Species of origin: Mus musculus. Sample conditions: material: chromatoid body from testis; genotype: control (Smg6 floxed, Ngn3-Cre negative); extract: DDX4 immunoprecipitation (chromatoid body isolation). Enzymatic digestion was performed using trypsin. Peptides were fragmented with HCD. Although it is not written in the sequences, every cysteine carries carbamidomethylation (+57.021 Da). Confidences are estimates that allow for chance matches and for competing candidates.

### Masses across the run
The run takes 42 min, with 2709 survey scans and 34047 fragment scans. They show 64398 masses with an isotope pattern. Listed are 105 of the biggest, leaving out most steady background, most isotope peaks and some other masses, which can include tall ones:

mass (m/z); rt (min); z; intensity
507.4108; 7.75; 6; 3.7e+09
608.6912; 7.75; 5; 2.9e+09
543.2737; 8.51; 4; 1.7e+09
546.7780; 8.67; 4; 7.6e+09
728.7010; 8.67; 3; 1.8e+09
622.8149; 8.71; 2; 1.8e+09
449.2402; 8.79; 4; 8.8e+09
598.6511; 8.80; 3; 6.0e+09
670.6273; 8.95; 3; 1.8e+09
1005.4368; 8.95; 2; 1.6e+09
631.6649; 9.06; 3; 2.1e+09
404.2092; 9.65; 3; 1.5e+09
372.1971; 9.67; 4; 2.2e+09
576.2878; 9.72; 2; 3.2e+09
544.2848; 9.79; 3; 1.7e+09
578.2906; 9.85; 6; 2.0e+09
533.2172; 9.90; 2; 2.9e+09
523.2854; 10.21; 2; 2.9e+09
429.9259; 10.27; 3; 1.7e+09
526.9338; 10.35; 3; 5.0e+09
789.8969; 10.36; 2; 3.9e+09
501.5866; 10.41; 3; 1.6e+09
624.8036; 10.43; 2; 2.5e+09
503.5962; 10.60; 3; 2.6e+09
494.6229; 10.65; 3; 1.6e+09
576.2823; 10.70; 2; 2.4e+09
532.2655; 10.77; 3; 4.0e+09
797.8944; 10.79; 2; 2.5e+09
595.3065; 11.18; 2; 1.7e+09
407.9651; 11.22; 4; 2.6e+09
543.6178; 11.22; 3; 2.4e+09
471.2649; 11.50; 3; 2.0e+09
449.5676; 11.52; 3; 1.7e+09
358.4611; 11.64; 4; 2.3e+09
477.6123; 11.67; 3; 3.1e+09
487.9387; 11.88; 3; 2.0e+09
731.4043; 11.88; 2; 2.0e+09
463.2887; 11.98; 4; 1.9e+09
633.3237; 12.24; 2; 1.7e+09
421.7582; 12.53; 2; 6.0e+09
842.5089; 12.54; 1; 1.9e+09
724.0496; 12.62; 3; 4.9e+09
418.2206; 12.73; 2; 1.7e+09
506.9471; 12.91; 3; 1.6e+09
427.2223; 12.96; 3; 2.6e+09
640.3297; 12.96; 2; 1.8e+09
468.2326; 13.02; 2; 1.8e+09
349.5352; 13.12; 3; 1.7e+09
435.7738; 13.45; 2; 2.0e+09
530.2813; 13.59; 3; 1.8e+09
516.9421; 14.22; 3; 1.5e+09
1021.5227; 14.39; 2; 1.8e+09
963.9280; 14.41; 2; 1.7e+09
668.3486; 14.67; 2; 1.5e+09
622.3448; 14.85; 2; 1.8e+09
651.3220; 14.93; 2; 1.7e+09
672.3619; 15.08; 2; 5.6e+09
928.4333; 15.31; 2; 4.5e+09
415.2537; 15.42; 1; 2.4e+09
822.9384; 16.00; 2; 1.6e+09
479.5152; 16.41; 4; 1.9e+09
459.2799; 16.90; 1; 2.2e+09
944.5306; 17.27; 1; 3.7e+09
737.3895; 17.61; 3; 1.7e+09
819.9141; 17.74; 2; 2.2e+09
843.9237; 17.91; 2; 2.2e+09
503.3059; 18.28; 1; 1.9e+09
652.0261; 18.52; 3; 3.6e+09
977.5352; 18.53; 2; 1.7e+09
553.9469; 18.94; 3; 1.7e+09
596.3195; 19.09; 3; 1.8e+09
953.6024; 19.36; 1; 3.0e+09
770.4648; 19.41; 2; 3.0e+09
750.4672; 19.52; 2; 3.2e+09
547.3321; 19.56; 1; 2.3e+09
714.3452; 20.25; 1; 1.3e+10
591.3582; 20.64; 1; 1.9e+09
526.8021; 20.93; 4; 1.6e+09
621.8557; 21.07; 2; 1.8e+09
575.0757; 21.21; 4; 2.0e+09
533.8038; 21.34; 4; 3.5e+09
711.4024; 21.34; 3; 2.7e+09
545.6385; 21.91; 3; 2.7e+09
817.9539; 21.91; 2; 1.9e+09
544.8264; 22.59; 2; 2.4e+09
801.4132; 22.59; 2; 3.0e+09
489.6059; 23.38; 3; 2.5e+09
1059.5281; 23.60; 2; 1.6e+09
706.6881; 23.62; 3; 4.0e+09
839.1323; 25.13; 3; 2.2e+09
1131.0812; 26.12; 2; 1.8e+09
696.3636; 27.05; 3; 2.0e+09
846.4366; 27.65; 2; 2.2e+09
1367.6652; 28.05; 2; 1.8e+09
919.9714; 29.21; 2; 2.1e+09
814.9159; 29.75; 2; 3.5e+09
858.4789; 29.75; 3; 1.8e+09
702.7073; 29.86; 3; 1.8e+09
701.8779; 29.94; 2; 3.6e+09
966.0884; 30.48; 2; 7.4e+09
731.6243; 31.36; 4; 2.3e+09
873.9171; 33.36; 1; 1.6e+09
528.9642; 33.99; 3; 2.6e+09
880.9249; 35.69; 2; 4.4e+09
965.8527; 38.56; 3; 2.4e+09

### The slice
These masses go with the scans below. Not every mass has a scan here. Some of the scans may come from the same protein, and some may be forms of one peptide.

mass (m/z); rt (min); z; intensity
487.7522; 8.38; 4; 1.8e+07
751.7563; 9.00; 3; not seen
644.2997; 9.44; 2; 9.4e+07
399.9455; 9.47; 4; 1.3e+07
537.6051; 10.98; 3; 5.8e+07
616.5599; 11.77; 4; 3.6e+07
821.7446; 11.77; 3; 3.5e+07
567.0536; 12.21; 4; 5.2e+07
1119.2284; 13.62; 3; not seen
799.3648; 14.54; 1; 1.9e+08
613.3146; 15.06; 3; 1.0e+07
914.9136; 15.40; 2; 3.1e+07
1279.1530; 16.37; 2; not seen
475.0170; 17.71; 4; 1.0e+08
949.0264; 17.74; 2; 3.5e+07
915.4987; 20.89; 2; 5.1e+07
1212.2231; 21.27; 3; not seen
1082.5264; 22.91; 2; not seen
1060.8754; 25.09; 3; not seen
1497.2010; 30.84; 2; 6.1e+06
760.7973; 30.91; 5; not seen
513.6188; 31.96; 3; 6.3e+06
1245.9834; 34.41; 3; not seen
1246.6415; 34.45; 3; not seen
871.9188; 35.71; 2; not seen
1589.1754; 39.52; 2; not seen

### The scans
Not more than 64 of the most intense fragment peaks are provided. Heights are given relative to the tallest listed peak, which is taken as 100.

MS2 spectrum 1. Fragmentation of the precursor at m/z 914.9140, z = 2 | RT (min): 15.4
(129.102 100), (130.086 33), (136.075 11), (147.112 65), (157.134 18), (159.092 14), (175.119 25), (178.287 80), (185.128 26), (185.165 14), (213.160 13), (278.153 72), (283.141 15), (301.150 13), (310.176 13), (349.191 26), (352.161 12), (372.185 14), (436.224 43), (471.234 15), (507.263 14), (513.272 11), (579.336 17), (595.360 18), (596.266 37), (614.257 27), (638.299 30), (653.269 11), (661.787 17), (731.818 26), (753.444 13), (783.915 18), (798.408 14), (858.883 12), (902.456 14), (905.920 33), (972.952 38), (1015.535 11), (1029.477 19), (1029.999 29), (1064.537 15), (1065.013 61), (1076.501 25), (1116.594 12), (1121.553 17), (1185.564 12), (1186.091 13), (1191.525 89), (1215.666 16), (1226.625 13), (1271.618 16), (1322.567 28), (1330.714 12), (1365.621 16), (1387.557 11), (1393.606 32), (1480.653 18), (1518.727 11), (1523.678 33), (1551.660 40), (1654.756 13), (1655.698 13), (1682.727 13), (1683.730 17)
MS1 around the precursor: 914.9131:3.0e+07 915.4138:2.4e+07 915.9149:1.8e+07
Hits:
#1 LAEQAERYDDMASAMK | 0.99
Annotated peaks:
129.102  y1-H2O
130.086  y1-NH3
136.075  immonium Y
147.112  y1
157.134  a2
185.128  b2
278.153  y2
349.191  y3
436.224  y4
507.263  y5
513.272  b5
596.266  b10++
638.299  y6
653.269  b11-NH3++
661.787  b11++
731.818  b13-H2O++
798.408  b7
1076.501  b9
1191.525  b10
1322.567  b11
1393.606  b12
1480.653  b13
1523.678  a14
1551.660  b14
1682.727  b15
1683.730  b15 isotope

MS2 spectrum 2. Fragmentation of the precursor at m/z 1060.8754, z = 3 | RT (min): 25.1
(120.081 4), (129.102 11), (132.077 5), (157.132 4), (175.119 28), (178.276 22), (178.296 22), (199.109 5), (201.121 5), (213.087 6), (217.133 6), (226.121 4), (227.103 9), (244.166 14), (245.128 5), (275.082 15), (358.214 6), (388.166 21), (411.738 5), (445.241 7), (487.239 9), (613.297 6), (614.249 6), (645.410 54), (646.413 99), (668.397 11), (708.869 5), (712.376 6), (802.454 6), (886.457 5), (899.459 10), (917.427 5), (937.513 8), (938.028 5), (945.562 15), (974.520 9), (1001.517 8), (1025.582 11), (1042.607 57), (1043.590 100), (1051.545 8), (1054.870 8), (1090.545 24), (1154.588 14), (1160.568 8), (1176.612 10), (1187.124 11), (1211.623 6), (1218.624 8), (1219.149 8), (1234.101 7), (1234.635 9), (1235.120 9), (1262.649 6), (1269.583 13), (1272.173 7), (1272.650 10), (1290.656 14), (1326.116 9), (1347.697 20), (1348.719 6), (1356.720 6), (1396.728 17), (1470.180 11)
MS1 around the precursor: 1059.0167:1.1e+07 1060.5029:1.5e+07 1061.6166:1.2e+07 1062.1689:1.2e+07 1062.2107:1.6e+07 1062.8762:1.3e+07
Hits:
#1 NCIVLIDSTPYRQWYESHYALPLGRK selected as M+1 | 0.60
#2 ETSENALKKPVADCVISIPSFFTDAERR | 0.15
Annotated peaks for the leading candidate:
129.102  y1-H2O
275.082  b2
388.166  b3
487.239  b4
708.869  y12-NH3++
1054.870  prec-NH3+++
1176.612  y19++
1234.101  y20++
1290.656  y21++
1396.728  y23++

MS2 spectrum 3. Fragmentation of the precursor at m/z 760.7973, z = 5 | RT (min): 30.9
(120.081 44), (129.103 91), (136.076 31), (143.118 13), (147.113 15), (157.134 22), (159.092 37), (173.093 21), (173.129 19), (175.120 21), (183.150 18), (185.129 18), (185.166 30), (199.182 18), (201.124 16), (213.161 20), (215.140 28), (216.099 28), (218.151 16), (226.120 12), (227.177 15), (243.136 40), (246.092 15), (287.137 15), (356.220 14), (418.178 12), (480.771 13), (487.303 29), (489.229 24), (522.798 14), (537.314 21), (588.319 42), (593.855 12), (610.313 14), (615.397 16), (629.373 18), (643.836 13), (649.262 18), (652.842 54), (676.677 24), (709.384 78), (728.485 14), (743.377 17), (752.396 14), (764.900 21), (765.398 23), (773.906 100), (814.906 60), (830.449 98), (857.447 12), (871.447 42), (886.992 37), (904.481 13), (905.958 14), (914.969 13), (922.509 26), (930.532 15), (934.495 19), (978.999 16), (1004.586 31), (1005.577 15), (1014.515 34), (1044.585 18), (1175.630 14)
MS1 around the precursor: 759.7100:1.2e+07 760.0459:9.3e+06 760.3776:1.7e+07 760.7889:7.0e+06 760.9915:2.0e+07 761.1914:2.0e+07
Hits:
#1 IVKPN[+0.9840]GEKPDEFESGISQALLELEMNSDLKAQLR | 0.80
Annotated peaks:
120.081  immonium F
157.134  int AL-CO
173.129  int IS-CO
175.120  y1
185.129  int AL
185.166  a2
199.182  int LL-CO
201.124  int IS
213.161  b2
215.140  int LE-CO
216.099  int SQ
227.177  int LL
243.136  int LE
246.092  int MN
287.137  int SQA
356.220  int LLE
487.303  y4
522.798  y9++
588.319  y10++
610.313  b17+++
615.397  y5
643.836  y11-H2O++
652.842  y11++
676.677  b19+++
709.384  y12++
728.485  y6
764.900  y13-H2O++
765.398  y13-NH3++
773.906  y13++
814.906  b15++
830.449  y14++
871.447  b16++
886.992  y15++
905.958  b17-H2O++
914.969  b17++
922.509  y16++
978.999  b18++
1014.515  b19++
1044.585  y9
1175.630  y10

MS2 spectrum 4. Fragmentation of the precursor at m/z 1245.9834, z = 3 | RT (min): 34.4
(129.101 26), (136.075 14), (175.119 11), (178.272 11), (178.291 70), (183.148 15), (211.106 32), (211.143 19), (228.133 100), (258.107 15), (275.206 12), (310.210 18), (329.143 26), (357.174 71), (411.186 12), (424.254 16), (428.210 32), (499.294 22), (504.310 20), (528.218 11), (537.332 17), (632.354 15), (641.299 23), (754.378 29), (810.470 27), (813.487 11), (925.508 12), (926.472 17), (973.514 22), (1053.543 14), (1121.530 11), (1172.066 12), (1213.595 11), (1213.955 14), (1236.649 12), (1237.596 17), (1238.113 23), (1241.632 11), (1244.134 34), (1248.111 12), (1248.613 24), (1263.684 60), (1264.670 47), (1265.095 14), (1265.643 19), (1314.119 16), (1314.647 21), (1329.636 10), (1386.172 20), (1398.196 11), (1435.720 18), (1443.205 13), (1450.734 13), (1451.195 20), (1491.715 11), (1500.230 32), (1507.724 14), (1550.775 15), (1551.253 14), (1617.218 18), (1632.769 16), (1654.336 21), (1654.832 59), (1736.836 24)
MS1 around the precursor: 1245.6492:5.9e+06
Hits:
#1 VQEAPLVNILYSSSQLNDLSQGDPIQDQFLFKK selected as M+1 | 0.55
#2 VQEAPLVN[+0.9840]ILYSSSQLNDLSQGDPIQDQFLFKK | 0.35
Annotated peaks for the leading candidate:
129.101  y1-H2O
136.075  immonium Y
211.106  b2-NH3
228.133  b2
275.206  y2
310.210  int PLV
329.143  int QEA
357.174  b3
411.186  b4-NH3
424.254  int PLVN
428.210  b4
537.332  int PLVNI
632.354  y10++
810.470  y6
925.508  y7
1053.543  y18++
1248.111  y22++
1248.613  y22++ isotope
1263.684  y10
1329.636  y23++
1386.172  y24++
1654.336  y29++
1654.832  y29++ isotope

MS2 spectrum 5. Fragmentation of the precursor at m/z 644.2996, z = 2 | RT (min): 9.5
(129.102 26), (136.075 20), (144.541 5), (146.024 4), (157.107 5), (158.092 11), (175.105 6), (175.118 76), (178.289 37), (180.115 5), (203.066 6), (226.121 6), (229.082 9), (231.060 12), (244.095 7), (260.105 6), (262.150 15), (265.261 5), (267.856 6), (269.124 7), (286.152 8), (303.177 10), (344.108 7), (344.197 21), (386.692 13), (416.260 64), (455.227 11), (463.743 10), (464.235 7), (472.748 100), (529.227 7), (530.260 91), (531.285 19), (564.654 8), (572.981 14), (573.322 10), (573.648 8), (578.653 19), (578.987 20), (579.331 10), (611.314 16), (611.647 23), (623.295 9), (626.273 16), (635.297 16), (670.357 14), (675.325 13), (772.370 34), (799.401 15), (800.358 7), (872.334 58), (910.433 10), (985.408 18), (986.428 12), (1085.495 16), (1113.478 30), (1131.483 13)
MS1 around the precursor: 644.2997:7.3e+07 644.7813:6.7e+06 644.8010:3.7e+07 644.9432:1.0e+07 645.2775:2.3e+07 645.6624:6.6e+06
Hits:
#1 [+42.0106]-ADDQERDLQR | 0.99
Annotated peaks:
157.107  y1-H2O
158.092  y1-NH3
175.118  y1
203.066  int DD-CO
229.082  b2
231.060  int DD
286.152  y2-NH3
303.177  y2
344.108  b3
344.197  y5++
416.260  y3
463.743  y7-H2O++
464.235  y7-NH3++
472.748  y7++
530.260  y8++
531.285  y4
635.297  prec-H2O++
670.357  y5-NH3
799.401  y6-NH3
872.334  b7
1113.478  b9

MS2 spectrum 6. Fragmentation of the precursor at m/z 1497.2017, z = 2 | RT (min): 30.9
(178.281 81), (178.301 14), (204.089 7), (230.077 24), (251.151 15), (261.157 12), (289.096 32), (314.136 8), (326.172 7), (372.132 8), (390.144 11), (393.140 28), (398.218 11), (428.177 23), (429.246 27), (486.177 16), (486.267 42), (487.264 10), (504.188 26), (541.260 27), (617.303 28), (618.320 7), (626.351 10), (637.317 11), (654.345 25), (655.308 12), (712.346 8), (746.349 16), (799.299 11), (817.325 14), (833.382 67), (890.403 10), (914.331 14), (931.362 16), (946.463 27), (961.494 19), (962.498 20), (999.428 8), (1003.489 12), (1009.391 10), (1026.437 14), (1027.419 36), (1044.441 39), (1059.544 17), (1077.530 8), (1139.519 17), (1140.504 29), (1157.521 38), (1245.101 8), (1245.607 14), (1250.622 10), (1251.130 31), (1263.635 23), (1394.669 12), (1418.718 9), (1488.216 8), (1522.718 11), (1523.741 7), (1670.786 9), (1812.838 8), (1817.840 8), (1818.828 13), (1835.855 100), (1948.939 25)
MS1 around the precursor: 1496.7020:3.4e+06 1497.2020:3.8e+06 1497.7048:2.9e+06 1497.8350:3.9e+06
Hits:
#1 CQTNPSENILPSEQMGFLISEMGPANK selected as M+1 | 0.99
Annotated peaks:
261.157  y2
289.096  b2
314.136  int PSE
372.132  b3-H2O
390.144  b3
428.177  int NPSE
429.246  y4
486.177  b4-H2O
486.267  y5
504.188  b4
541.260  int PSENI
617.303  y6
654.345  int PSENIL
746.349  y7
799.299  b7-H2O
817.325  b7
833.382  y8
914.331  b8-NH3
931.362  b8
946.463  y9
1026.437  b9-H2O
1027.419  b9-NH3
1044.441  b9
1059.544  y10
1139.519  b10-H2O
1140.504  b10-NH3
1157.521  b10
1245.101  y23++
1245.607  y23++ isotope
1263.635  y12
1394.669  y13
1522.718  y14
1817.840  y17-H2O
1818.828  y17-NH3
1835.855  y17
1948.939  y18

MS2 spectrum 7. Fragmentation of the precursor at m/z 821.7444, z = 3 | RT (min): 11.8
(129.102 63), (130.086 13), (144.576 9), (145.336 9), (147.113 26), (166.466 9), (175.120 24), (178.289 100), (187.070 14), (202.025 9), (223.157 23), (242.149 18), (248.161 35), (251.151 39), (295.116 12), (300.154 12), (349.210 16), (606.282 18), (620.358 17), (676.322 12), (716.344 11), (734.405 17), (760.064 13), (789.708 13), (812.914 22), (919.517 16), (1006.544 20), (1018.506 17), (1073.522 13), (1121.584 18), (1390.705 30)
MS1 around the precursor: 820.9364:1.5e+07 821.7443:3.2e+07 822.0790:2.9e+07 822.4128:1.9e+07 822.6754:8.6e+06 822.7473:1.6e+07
Hits:
#1 ADLQEKEAQESLDSGKNTAVTTK | 0.99
Annotated peaks:
129.102  y1-H2O
130.086  y1-NH3
147.113  y1
187.070  b2
242.149  int LQ
248.161  y2
251.151  y5-H2O++
300.154  b3
349.210  y3
606.282  b11-H2O++
620.358  y6
734.405  y7
919.517  y9
1006.544  y10
1018.506  y19++
1073.522  y20-H2O++
1121.584  y11

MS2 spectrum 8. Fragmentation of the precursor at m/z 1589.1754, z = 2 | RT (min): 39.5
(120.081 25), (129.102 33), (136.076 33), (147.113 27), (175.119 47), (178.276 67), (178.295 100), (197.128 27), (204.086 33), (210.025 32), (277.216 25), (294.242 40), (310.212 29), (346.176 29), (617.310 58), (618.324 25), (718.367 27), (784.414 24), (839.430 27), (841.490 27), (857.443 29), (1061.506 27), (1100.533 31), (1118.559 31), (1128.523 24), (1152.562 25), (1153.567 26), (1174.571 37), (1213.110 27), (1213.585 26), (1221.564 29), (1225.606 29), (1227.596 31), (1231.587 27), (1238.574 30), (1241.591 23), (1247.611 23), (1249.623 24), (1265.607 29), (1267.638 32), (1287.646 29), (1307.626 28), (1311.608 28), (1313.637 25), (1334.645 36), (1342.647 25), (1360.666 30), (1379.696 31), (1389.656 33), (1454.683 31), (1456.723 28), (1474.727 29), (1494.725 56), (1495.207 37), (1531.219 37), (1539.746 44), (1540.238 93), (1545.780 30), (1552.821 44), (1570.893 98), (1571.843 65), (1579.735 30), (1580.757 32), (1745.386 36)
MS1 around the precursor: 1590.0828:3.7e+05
Hits: none found

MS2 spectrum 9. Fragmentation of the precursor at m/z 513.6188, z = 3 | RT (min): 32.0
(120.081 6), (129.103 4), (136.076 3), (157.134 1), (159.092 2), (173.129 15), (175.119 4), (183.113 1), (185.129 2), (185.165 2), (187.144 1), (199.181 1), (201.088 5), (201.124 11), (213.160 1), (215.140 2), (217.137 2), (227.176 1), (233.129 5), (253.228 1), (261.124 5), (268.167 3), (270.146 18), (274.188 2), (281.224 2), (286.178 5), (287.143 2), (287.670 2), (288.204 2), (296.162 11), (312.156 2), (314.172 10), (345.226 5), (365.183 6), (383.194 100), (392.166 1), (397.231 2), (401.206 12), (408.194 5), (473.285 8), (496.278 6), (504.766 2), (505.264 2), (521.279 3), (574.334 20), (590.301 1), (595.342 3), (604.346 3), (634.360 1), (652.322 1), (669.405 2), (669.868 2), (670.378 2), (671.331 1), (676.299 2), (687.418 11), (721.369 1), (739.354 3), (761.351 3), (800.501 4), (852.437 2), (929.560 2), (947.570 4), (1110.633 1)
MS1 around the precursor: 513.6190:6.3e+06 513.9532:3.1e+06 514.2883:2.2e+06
Hits:
#1 SLMPYFLLTQAVR | 0.99
Annotated peaks:
120.081  immonium F
136.076  immonium Y
173.129  a2
175.119  y1
183.113  b2-H2O
201.124  b2
274.188  y2
287.670  y5++
345.226  y3
392.166  int MPY
408.194  int PYF
473.285  y4
521.279  int PYFL
574.334  y5
595.342  y10-H2O++
604.346  y10++
634.360  int PYFLL
669.405  y6-H2O
669.868  y11++
687.418  y6
739.354  b6
800.501  y7
852.437  b7
929.560  y8-H2O
947.570  y8
1110.633  y9

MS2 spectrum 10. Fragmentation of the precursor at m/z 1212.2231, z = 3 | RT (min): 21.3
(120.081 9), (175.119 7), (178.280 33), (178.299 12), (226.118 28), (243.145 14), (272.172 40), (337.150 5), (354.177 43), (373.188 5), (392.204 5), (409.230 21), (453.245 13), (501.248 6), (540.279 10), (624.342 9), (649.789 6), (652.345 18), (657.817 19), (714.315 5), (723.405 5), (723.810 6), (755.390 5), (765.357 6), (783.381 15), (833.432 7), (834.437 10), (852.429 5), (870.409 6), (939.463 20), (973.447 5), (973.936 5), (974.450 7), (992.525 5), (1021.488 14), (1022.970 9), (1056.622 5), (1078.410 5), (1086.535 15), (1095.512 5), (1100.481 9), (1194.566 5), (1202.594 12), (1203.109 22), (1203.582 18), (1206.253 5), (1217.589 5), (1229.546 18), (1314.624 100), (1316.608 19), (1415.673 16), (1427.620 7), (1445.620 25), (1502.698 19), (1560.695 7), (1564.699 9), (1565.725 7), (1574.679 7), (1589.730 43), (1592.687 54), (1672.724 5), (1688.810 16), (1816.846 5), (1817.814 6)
Hits:
#1 VSNTLHMSTEESEFPQQVSSTPMFSENTVHPR selected as M+1 | 0.98
Annotated peaks:
120.081  immonium F
175.119  y1
226.118  int PQ
272.172  y2
354.177  int PQQ
373.188  int FPQ
392.204  y3-NH3
409.230  y3
453.245  int PQQV
501.248  int FPQQ
540.279  int PQQVS
624.342  a6
649.789  b12-H2O++
652.345  b6
657.817  y11++
714.315  b13-H2O++
755.390  a7
765.357  b7-H2O
783.381  b7
852.429  y7
870.409  b8
939.463  y8
973.447  b17++
1021.488  y18++
1022.970  b18++
1086.535  y9
1194.566  y21-NH3++
1217.589  y10
1229.546  b11
1314.624  y11
1415.673  y12
1427.620  b13-H2O
1445.620  b13
1502.698  y13
1564.699  a14
1574.679  b14-H2O
1589.730  y14
1592.687  b14
1672.724  b15-NH3
1688.810  y15
1816.846  y16
1817.814  b16

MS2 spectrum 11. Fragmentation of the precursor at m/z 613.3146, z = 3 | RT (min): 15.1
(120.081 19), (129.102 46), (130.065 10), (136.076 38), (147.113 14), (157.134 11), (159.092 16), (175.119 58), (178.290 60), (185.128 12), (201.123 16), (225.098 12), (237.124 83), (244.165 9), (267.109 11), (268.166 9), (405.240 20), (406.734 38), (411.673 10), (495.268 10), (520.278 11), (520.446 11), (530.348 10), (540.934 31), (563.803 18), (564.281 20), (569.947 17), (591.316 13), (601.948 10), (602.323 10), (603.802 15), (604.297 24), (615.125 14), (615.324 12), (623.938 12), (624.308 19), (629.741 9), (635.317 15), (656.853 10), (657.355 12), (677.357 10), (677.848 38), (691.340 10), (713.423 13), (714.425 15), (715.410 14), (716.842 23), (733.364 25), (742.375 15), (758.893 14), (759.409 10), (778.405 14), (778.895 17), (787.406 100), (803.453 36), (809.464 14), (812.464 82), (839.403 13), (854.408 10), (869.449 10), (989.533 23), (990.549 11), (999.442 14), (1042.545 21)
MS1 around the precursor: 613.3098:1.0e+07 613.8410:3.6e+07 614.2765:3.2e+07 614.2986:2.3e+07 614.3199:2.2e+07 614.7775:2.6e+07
Hits:
#1 TYGGFSTISDHEVIRR | 0.90
Annotated peaks:
120.081  immonium F
136.076  immonium Y
175.119  y1
237.124  a2
405.240  y6++
656.853  y11++
657.355  y11++ isotope
758.893  y13++
778.405  y14-H2O++
778.895  y14-NH3++
787.406  y14++
809.464  y6

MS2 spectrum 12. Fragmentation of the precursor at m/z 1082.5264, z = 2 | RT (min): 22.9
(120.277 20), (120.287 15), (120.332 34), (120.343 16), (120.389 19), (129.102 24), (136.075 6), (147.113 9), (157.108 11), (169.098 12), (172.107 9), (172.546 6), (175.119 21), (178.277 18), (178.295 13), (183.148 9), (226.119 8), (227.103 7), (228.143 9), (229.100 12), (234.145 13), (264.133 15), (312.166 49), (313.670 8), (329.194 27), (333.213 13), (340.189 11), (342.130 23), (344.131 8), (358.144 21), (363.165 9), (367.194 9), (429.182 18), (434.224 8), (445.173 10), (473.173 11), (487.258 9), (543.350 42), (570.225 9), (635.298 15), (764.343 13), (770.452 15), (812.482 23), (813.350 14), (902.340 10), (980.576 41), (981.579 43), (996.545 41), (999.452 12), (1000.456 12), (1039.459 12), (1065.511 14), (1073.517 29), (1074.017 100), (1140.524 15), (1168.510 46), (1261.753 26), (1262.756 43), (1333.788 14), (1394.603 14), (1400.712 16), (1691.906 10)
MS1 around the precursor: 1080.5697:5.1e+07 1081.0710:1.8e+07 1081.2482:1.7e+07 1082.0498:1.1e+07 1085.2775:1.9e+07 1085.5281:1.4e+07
Hits:
#1 RAFMEEFGAEPELAVSAPGR | 0.90
Annotated peaks:
157.108  y1-H2O
175.119  y1
226.119  int APG
228.143  b2
312.166  y3-NH3
329.194  y3
340.189  int PEL
487.258  y5
635.298  b5
764.343  b6
770.452  y8
996.545  y10
1039.459  b9
1073.517  prec-H2O++
1074.017  prec-NH3++
1168.510  b10
1394.603  b12
1400.712  y14

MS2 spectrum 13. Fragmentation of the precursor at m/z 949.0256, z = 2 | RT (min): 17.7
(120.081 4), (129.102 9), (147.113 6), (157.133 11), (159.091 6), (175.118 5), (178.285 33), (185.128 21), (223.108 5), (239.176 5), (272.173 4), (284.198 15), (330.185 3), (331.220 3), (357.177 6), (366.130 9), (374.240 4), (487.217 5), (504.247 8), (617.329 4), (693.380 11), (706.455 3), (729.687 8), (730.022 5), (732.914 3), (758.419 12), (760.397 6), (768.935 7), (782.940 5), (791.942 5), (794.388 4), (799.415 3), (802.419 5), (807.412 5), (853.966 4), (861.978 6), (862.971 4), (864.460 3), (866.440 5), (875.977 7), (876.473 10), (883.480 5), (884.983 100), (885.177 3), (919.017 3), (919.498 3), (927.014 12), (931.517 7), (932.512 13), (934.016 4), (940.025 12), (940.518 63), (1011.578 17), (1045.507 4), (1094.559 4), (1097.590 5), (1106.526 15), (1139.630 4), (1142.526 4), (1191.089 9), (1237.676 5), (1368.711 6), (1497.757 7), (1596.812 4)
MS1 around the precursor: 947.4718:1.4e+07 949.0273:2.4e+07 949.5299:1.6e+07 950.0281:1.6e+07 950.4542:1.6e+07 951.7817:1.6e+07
Hits:
#1 ALVVEMSRPRPLNTWK | 0.90
Annotated peaks:
129.102  y1-H2O
147.113  y1
157.133  a2
159.091  immonium W
185.128  b2
284.198  b3
693.380  y11++
758.419  y6
782.940  b14++
875.977  b15++
876.473  b15++ isotope
940.025  prec-H2O++
940.518  prec-NH3++
1011.578  y8
1139.630  b10
1237.676  y10-NH3
1368.711  y11-NH3
1497.757  y12-NH3
1596.812  y13-NH3

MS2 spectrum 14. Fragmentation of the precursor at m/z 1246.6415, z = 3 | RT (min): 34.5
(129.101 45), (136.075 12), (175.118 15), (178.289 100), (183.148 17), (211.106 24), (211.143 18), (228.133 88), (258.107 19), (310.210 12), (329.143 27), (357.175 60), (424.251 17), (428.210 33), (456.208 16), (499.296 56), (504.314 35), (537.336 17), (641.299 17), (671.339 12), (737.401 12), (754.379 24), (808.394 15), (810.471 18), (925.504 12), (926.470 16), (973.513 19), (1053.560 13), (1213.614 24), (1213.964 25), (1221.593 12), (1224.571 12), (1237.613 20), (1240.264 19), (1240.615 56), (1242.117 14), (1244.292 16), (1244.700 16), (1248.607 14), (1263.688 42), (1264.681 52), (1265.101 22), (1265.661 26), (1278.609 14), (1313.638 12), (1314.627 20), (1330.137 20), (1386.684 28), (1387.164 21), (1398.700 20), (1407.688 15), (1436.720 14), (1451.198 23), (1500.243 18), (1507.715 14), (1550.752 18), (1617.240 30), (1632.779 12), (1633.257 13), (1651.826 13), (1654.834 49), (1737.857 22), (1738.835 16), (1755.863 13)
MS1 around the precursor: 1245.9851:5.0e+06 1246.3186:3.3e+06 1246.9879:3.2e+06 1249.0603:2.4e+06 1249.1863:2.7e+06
Hits:
#1 VQEAPLVNILYSSSQLNDLSQGDPIQ[+0.9840]DQFLFKK selected as M+2 | 0.50
#2 VQEAPLVNILYSSSQLNDLSQ[+0.9840]GDPIQDQFLFKK selected as M+2 | 0.25
#3 VQEAPLVNILYSSSQLN[+0.9840]DLSQGDPIQDQFLFKK selected as M+2 | 0.15
Annotated peaks for the leading candidate:
129.101  y1-H2O
136.075  immonium Y
211.106  b2-NH3
228.133  b2
310.210  int PLV
329.143  int QEA
357.175  b3
424.251  int PLVN
428.210  b4
537.336  int PLVNI
737.401  b7
810.471  y6
925.504  y7
1248.607  y22++
1264.681  y10
1330.137  y23++
1386.684  y24++
1436.720  y12
1500.243  y26++
1651.826  y14
1654.834  y29++

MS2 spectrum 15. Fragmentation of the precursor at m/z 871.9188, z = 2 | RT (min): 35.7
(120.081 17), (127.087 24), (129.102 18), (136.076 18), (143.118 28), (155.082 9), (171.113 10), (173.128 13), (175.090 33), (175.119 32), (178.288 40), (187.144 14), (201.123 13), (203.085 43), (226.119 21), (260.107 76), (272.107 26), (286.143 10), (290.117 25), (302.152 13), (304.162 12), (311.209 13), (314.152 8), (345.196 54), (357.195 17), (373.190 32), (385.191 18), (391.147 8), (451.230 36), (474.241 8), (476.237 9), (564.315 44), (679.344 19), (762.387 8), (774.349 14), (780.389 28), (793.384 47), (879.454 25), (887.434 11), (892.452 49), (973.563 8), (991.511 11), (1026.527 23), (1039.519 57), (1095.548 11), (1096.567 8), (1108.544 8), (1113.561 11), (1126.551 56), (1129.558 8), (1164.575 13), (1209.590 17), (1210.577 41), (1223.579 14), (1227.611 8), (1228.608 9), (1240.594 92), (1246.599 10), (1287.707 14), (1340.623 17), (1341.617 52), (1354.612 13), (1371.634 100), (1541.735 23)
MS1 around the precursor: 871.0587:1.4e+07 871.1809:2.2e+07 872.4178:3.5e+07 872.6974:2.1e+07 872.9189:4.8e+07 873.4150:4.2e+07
Hits:
#1 ISMADVKFSFQCPGR | 0.90
Annotated peaks:
120.081  immonium F
173.128  a2
175.119  y1
201.123  b2
304.162  a3
314.152  b3-H2O
373.190  b7++
385.191  b4-H2O
892.452  b8
1108.544  b10-H2O
1126.551  b10
1340.623  y11

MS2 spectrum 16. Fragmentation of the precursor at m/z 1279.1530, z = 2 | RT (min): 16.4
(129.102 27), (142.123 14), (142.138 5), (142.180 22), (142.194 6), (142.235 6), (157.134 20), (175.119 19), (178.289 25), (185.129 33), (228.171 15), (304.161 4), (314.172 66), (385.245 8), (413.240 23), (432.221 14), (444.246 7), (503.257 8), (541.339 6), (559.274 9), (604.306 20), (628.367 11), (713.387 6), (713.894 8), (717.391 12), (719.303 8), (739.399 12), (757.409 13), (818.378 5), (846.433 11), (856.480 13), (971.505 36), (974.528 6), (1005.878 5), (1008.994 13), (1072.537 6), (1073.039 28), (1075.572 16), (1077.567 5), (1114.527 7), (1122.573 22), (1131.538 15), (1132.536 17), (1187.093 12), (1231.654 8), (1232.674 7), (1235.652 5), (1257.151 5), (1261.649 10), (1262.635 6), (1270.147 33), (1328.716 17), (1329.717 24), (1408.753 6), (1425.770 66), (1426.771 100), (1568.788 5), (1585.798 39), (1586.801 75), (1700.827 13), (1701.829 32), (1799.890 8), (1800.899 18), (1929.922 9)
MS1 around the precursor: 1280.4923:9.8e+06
Hits:
#1 AIEVKSEVDCPPGVTKEITAGAER selected as M+1 | 0.90
Annotated peaks:
157.134  a2
175.119  y1
185.129  b2
228.171  int VK
304.161  y2
314.172  b3
385.245  a4
413.240  b4
432.221  y4
444.246  int EVKS
503.257  y5
541.339  b5
604.306  y6
628.367  b6
713.387  y14++
713.894  y14++ isotope
717.391  y7
739.399  b7-H2O
757.409  b7
846.433  y8
856.480  b8
971.505  b9
974.528  y9
1072.537  y20++
1073.039  y20++ isotope
1075.572  y10
1131.538  b10
1132.536  b10 isotope
1231.654  y12
1270.147  prec-NH3++
1328.716  y13
1329.717  y13 isotope
1408.753  y14-NH3
1425.770  y14
1426.771  y14 isotope
1568.788  y15-NH3
1585.798  y15
1586.801  y15 isotope
1700.827  y16
1701.829  y16 isotope
1799.890  y17
1800.899  y17 isotope

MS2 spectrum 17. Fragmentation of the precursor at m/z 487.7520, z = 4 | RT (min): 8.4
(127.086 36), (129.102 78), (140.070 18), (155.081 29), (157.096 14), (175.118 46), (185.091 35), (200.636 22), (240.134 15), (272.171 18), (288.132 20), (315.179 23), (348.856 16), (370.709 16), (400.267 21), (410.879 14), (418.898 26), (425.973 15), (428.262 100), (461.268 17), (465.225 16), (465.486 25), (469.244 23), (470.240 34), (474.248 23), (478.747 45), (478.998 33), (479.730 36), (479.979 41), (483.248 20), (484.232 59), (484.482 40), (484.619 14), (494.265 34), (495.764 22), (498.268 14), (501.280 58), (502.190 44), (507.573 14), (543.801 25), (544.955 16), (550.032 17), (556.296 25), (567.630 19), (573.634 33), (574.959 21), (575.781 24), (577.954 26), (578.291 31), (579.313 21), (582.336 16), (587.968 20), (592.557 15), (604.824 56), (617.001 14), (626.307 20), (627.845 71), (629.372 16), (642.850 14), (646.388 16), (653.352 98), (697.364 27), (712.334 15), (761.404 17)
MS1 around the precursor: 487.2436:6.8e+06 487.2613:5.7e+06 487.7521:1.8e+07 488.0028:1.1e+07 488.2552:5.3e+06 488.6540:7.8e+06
Hits:
#1 QTPEHTPAVTEQKGATPR | 0.99
Annotated peaks:
175.118  y1
272.171  y2
288.132  b5-H2O++
370.709  y7-NH3++
418.898  y12+++
483.248  b13+++
494.265  y9++
498.268  y14+++
501.280  y5
543.801  y10++
573.634  y16+++
579.313  y11++
627.845  y12++
629.372  y6

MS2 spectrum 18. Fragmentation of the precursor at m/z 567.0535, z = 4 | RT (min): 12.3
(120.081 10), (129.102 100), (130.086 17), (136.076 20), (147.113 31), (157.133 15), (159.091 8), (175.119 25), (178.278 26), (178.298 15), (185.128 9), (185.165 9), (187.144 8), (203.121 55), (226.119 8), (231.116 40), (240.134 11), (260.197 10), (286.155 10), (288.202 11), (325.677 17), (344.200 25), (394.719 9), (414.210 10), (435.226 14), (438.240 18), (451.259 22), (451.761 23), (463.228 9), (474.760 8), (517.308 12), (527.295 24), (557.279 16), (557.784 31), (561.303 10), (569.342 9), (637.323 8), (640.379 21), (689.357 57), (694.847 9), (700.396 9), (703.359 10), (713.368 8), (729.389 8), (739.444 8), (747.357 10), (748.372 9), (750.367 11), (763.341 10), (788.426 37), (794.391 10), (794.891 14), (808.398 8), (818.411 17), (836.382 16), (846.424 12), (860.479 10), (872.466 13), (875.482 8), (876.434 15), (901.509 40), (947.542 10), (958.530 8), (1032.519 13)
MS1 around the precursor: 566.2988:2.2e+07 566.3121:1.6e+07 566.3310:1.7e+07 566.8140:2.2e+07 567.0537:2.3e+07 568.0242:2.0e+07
Hits: no confident match
Seems to contain ions of: MVLVGDVKDR/2 at m/z 566.31, with y1 175.119, b2 231.116, b3 344.200, y4 517.308, y6 689.357, y7 788.426, y8 901.509

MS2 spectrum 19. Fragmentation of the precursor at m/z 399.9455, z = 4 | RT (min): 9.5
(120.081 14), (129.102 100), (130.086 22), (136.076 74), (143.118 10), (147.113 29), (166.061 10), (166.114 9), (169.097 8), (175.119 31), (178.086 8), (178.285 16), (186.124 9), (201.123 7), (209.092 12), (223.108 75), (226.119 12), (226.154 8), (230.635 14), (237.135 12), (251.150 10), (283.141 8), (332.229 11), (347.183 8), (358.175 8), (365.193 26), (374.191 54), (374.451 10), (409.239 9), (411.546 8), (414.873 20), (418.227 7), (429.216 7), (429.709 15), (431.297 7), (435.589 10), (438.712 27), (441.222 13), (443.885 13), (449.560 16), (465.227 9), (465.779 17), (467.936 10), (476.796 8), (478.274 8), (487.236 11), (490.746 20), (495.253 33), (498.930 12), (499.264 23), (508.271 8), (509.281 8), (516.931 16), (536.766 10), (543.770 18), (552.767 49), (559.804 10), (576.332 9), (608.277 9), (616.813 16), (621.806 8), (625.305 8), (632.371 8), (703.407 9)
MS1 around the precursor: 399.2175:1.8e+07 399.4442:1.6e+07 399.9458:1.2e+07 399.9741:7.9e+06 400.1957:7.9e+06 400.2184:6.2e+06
Hits:
#1 SYNKDLESAEERR | 0.99
Annotated peaks:
136.076  immonium Y
166.114  y2++
175.119  y1
223.108  a2
230.635  y3++
374.191  y6++
411.546  y10+++
429.709  y7-H2O++
438.712  y7++
449.560  y11+++
495.253  y8++
552.767  y9++
616.813  y10++

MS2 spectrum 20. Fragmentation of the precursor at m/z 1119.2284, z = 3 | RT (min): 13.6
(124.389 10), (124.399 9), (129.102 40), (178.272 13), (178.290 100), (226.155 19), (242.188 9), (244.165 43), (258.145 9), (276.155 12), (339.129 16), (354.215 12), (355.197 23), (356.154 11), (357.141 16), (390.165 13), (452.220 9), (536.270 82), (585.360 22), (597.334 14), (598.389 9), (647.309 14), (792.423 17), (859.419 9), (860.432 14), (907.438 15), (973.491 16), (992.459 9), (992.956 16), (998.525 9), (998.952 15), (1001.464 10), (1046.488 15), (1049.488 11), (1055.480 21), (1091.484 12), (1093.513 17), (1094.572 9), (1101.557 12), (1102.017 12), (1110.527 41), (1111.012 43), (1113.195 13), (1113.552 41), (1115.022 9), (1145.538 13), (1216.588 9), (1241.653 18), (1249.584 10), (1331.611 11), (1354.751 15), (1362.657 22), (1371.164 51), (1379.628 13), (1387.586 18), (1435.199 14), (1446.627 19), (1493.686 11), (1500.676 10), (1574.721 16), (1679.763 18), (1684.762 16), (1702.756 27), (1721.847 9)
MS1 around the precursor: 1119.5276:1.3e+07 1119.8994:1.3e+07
Hits:
#1 QGSTLKPATNSTHYREDDIPKSSEDIIQPK | 0.60
Annotated peaks:
129.102  y1-H2O
226.155  y2-H2O
244.165  y2
354.215  y3-H2O
355.197  y3-NH3
356.154  b4-H2O
357.141  b4-NH3
597.334  b6-H2O
598.389  y5
992.459  b18-H2O++
992.956  b18-NH3++
998.525  b10
1001.464  b18++
1049.488  b19-NH3++
1113.552  prec-NH3+++
1241.653  y11
1354.751  y12
1362.657  y24-NH3++
1371.164  y24++
1379.628  b25++
1435.199  y25++

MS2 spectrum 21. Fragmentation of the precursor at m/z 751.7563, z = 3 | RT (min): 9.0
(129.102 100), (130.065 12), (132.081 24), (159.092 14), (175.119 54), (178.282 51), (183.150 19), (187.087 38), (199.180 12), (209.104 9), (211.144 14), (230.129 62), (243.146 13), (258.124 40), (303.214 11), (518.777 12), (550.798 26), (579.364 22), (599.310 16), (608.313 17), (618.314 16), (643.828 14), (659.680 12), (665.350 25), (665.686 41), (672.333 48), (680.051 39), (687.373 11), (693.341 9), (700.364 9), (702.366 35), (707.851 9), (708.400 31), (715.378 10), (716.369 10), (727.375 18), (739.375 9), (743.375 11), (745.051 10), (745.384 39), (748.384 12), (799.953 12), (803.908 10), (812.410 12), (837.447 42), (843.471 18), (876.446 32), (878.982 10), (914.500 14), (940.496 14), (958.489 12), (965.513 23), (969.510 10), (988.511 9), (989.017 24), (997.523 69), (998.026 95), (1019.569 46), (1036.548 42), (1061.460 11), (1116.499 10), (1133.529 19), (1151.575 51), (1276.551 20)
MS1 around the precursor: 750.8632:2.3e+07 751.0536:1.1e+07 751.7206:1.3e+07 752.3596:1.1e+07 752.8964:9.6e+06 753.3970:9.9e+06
Hits:
#1 SKPLAASPKPGALKESSDKVSR | 0.90
Annotated peaks:
175.119  y1
680.051  y20+++
687.373  y13++
799.953  y15++
843.471  y16++
878.982  y17++
914.500  y18++
1019.569  y20++

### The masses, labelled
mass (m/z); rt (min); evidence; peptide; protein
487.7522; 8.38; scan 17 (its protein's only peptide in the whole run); QTPEHTPAVTEQKGATPR; Dnaja4 (rests on one peptide)
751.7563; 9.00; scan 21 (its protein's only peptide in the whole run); SKPLAASPKPGALKESSDKVSR; Map1b (rests on one peptide)
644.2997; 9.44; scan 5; [+42.0106]-ADDQERDLQR; Ttc12
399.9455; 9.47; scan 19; SYNKDLESAEERR; Psmd3
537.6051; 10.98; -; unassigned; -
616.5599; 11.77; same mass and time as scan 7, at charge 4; ADLQEKEAQESLDSGKNTAVTTK; Ttc12
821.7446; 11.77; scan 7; ADLQEKEAQESLDSGKNTAVTTK; Ttc12
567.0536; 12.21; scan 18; unassigned; -
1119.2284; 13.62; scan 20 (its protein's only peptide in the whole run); QGSTLKPATNSTHYREDDIPKSSEDIIQPK (uncertain); Txndc2, if the peptide is right (rests on one peptide)
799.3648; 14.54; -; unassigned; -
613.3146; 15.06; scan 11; TYGGFSTISDHEVIRR; Ttc12
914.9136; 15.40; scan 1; LAEQAERYDDMASAMK; Ywhah
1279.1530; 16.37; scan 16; AIEVKSEVDCPPGVTKEITAGAER selected as M+1; Tdrd1
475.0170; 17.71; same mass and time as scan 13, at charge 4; ALVVEMSRPRPLNTWK; Rbm14
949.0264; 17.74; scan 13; ALVVEMSRPRPLNTWK; Rbm14
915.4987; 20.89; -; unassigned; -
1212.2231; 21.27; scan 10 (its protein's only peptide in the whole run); VSNTLHMSTEESEFPQQVSSTPMFSENTVHPR selected as M+1; Txndc2 (rests on one peptide)
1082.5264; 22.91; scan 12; RAFMEEFGAEPELAVSAPGR; Galk1
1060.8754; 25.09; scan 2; NCIVLIDSTPYRQWYESHYALPLGRK selected as M+1 (uncertain); Rps8, if the peptide is right
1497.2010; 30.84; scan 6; CQTNPSENILPSEQMGFLISEMGPANK selected as M+1; Hsf5
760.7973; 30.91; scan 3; IVKPN[+0.9840]GEKPDEFESGISQALLELEMNSDLKAQLR (uncertain); Rps7, if the peptide is right
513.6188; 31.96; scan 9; SLMPYFLLTQAVR; Psmd3
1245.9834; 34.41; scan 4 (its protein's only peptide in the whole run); VQEAPLVNILYSSSQLNDLSQGDPIQDQFLFKK selected as M+1 (uncertain); Brd8dc (rests on one peptide)
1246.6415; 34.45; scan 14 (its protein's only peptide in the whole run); VQEAPLVNILYSSSQLNDLSQGDPIQ[+0.9840]DQFLFKK selected as M+2 (uncertain); Brd8dc (rests on one peptide)
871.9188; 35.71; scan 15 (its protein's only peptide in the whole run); ISMADVKFSFQCPGR; Ilk (rests on one peptide)
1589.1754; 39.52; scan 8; unassigned; -

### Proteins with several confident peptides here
- Scans 5, 7 and 11: 3 peptides of Tetratricopeptide repeat protein 12 (Ttc12, Q8BW49). These scans cover residues 2-11, 223-245 and 283-298 of its 704 residues.
- Scans 9 and 19: 2 peptides of 26S proteasome non-ATPase regulatory subunit 3 (Psmd3, P14685). These scans cover residues 352-364 and 496-508 of its 530 residues.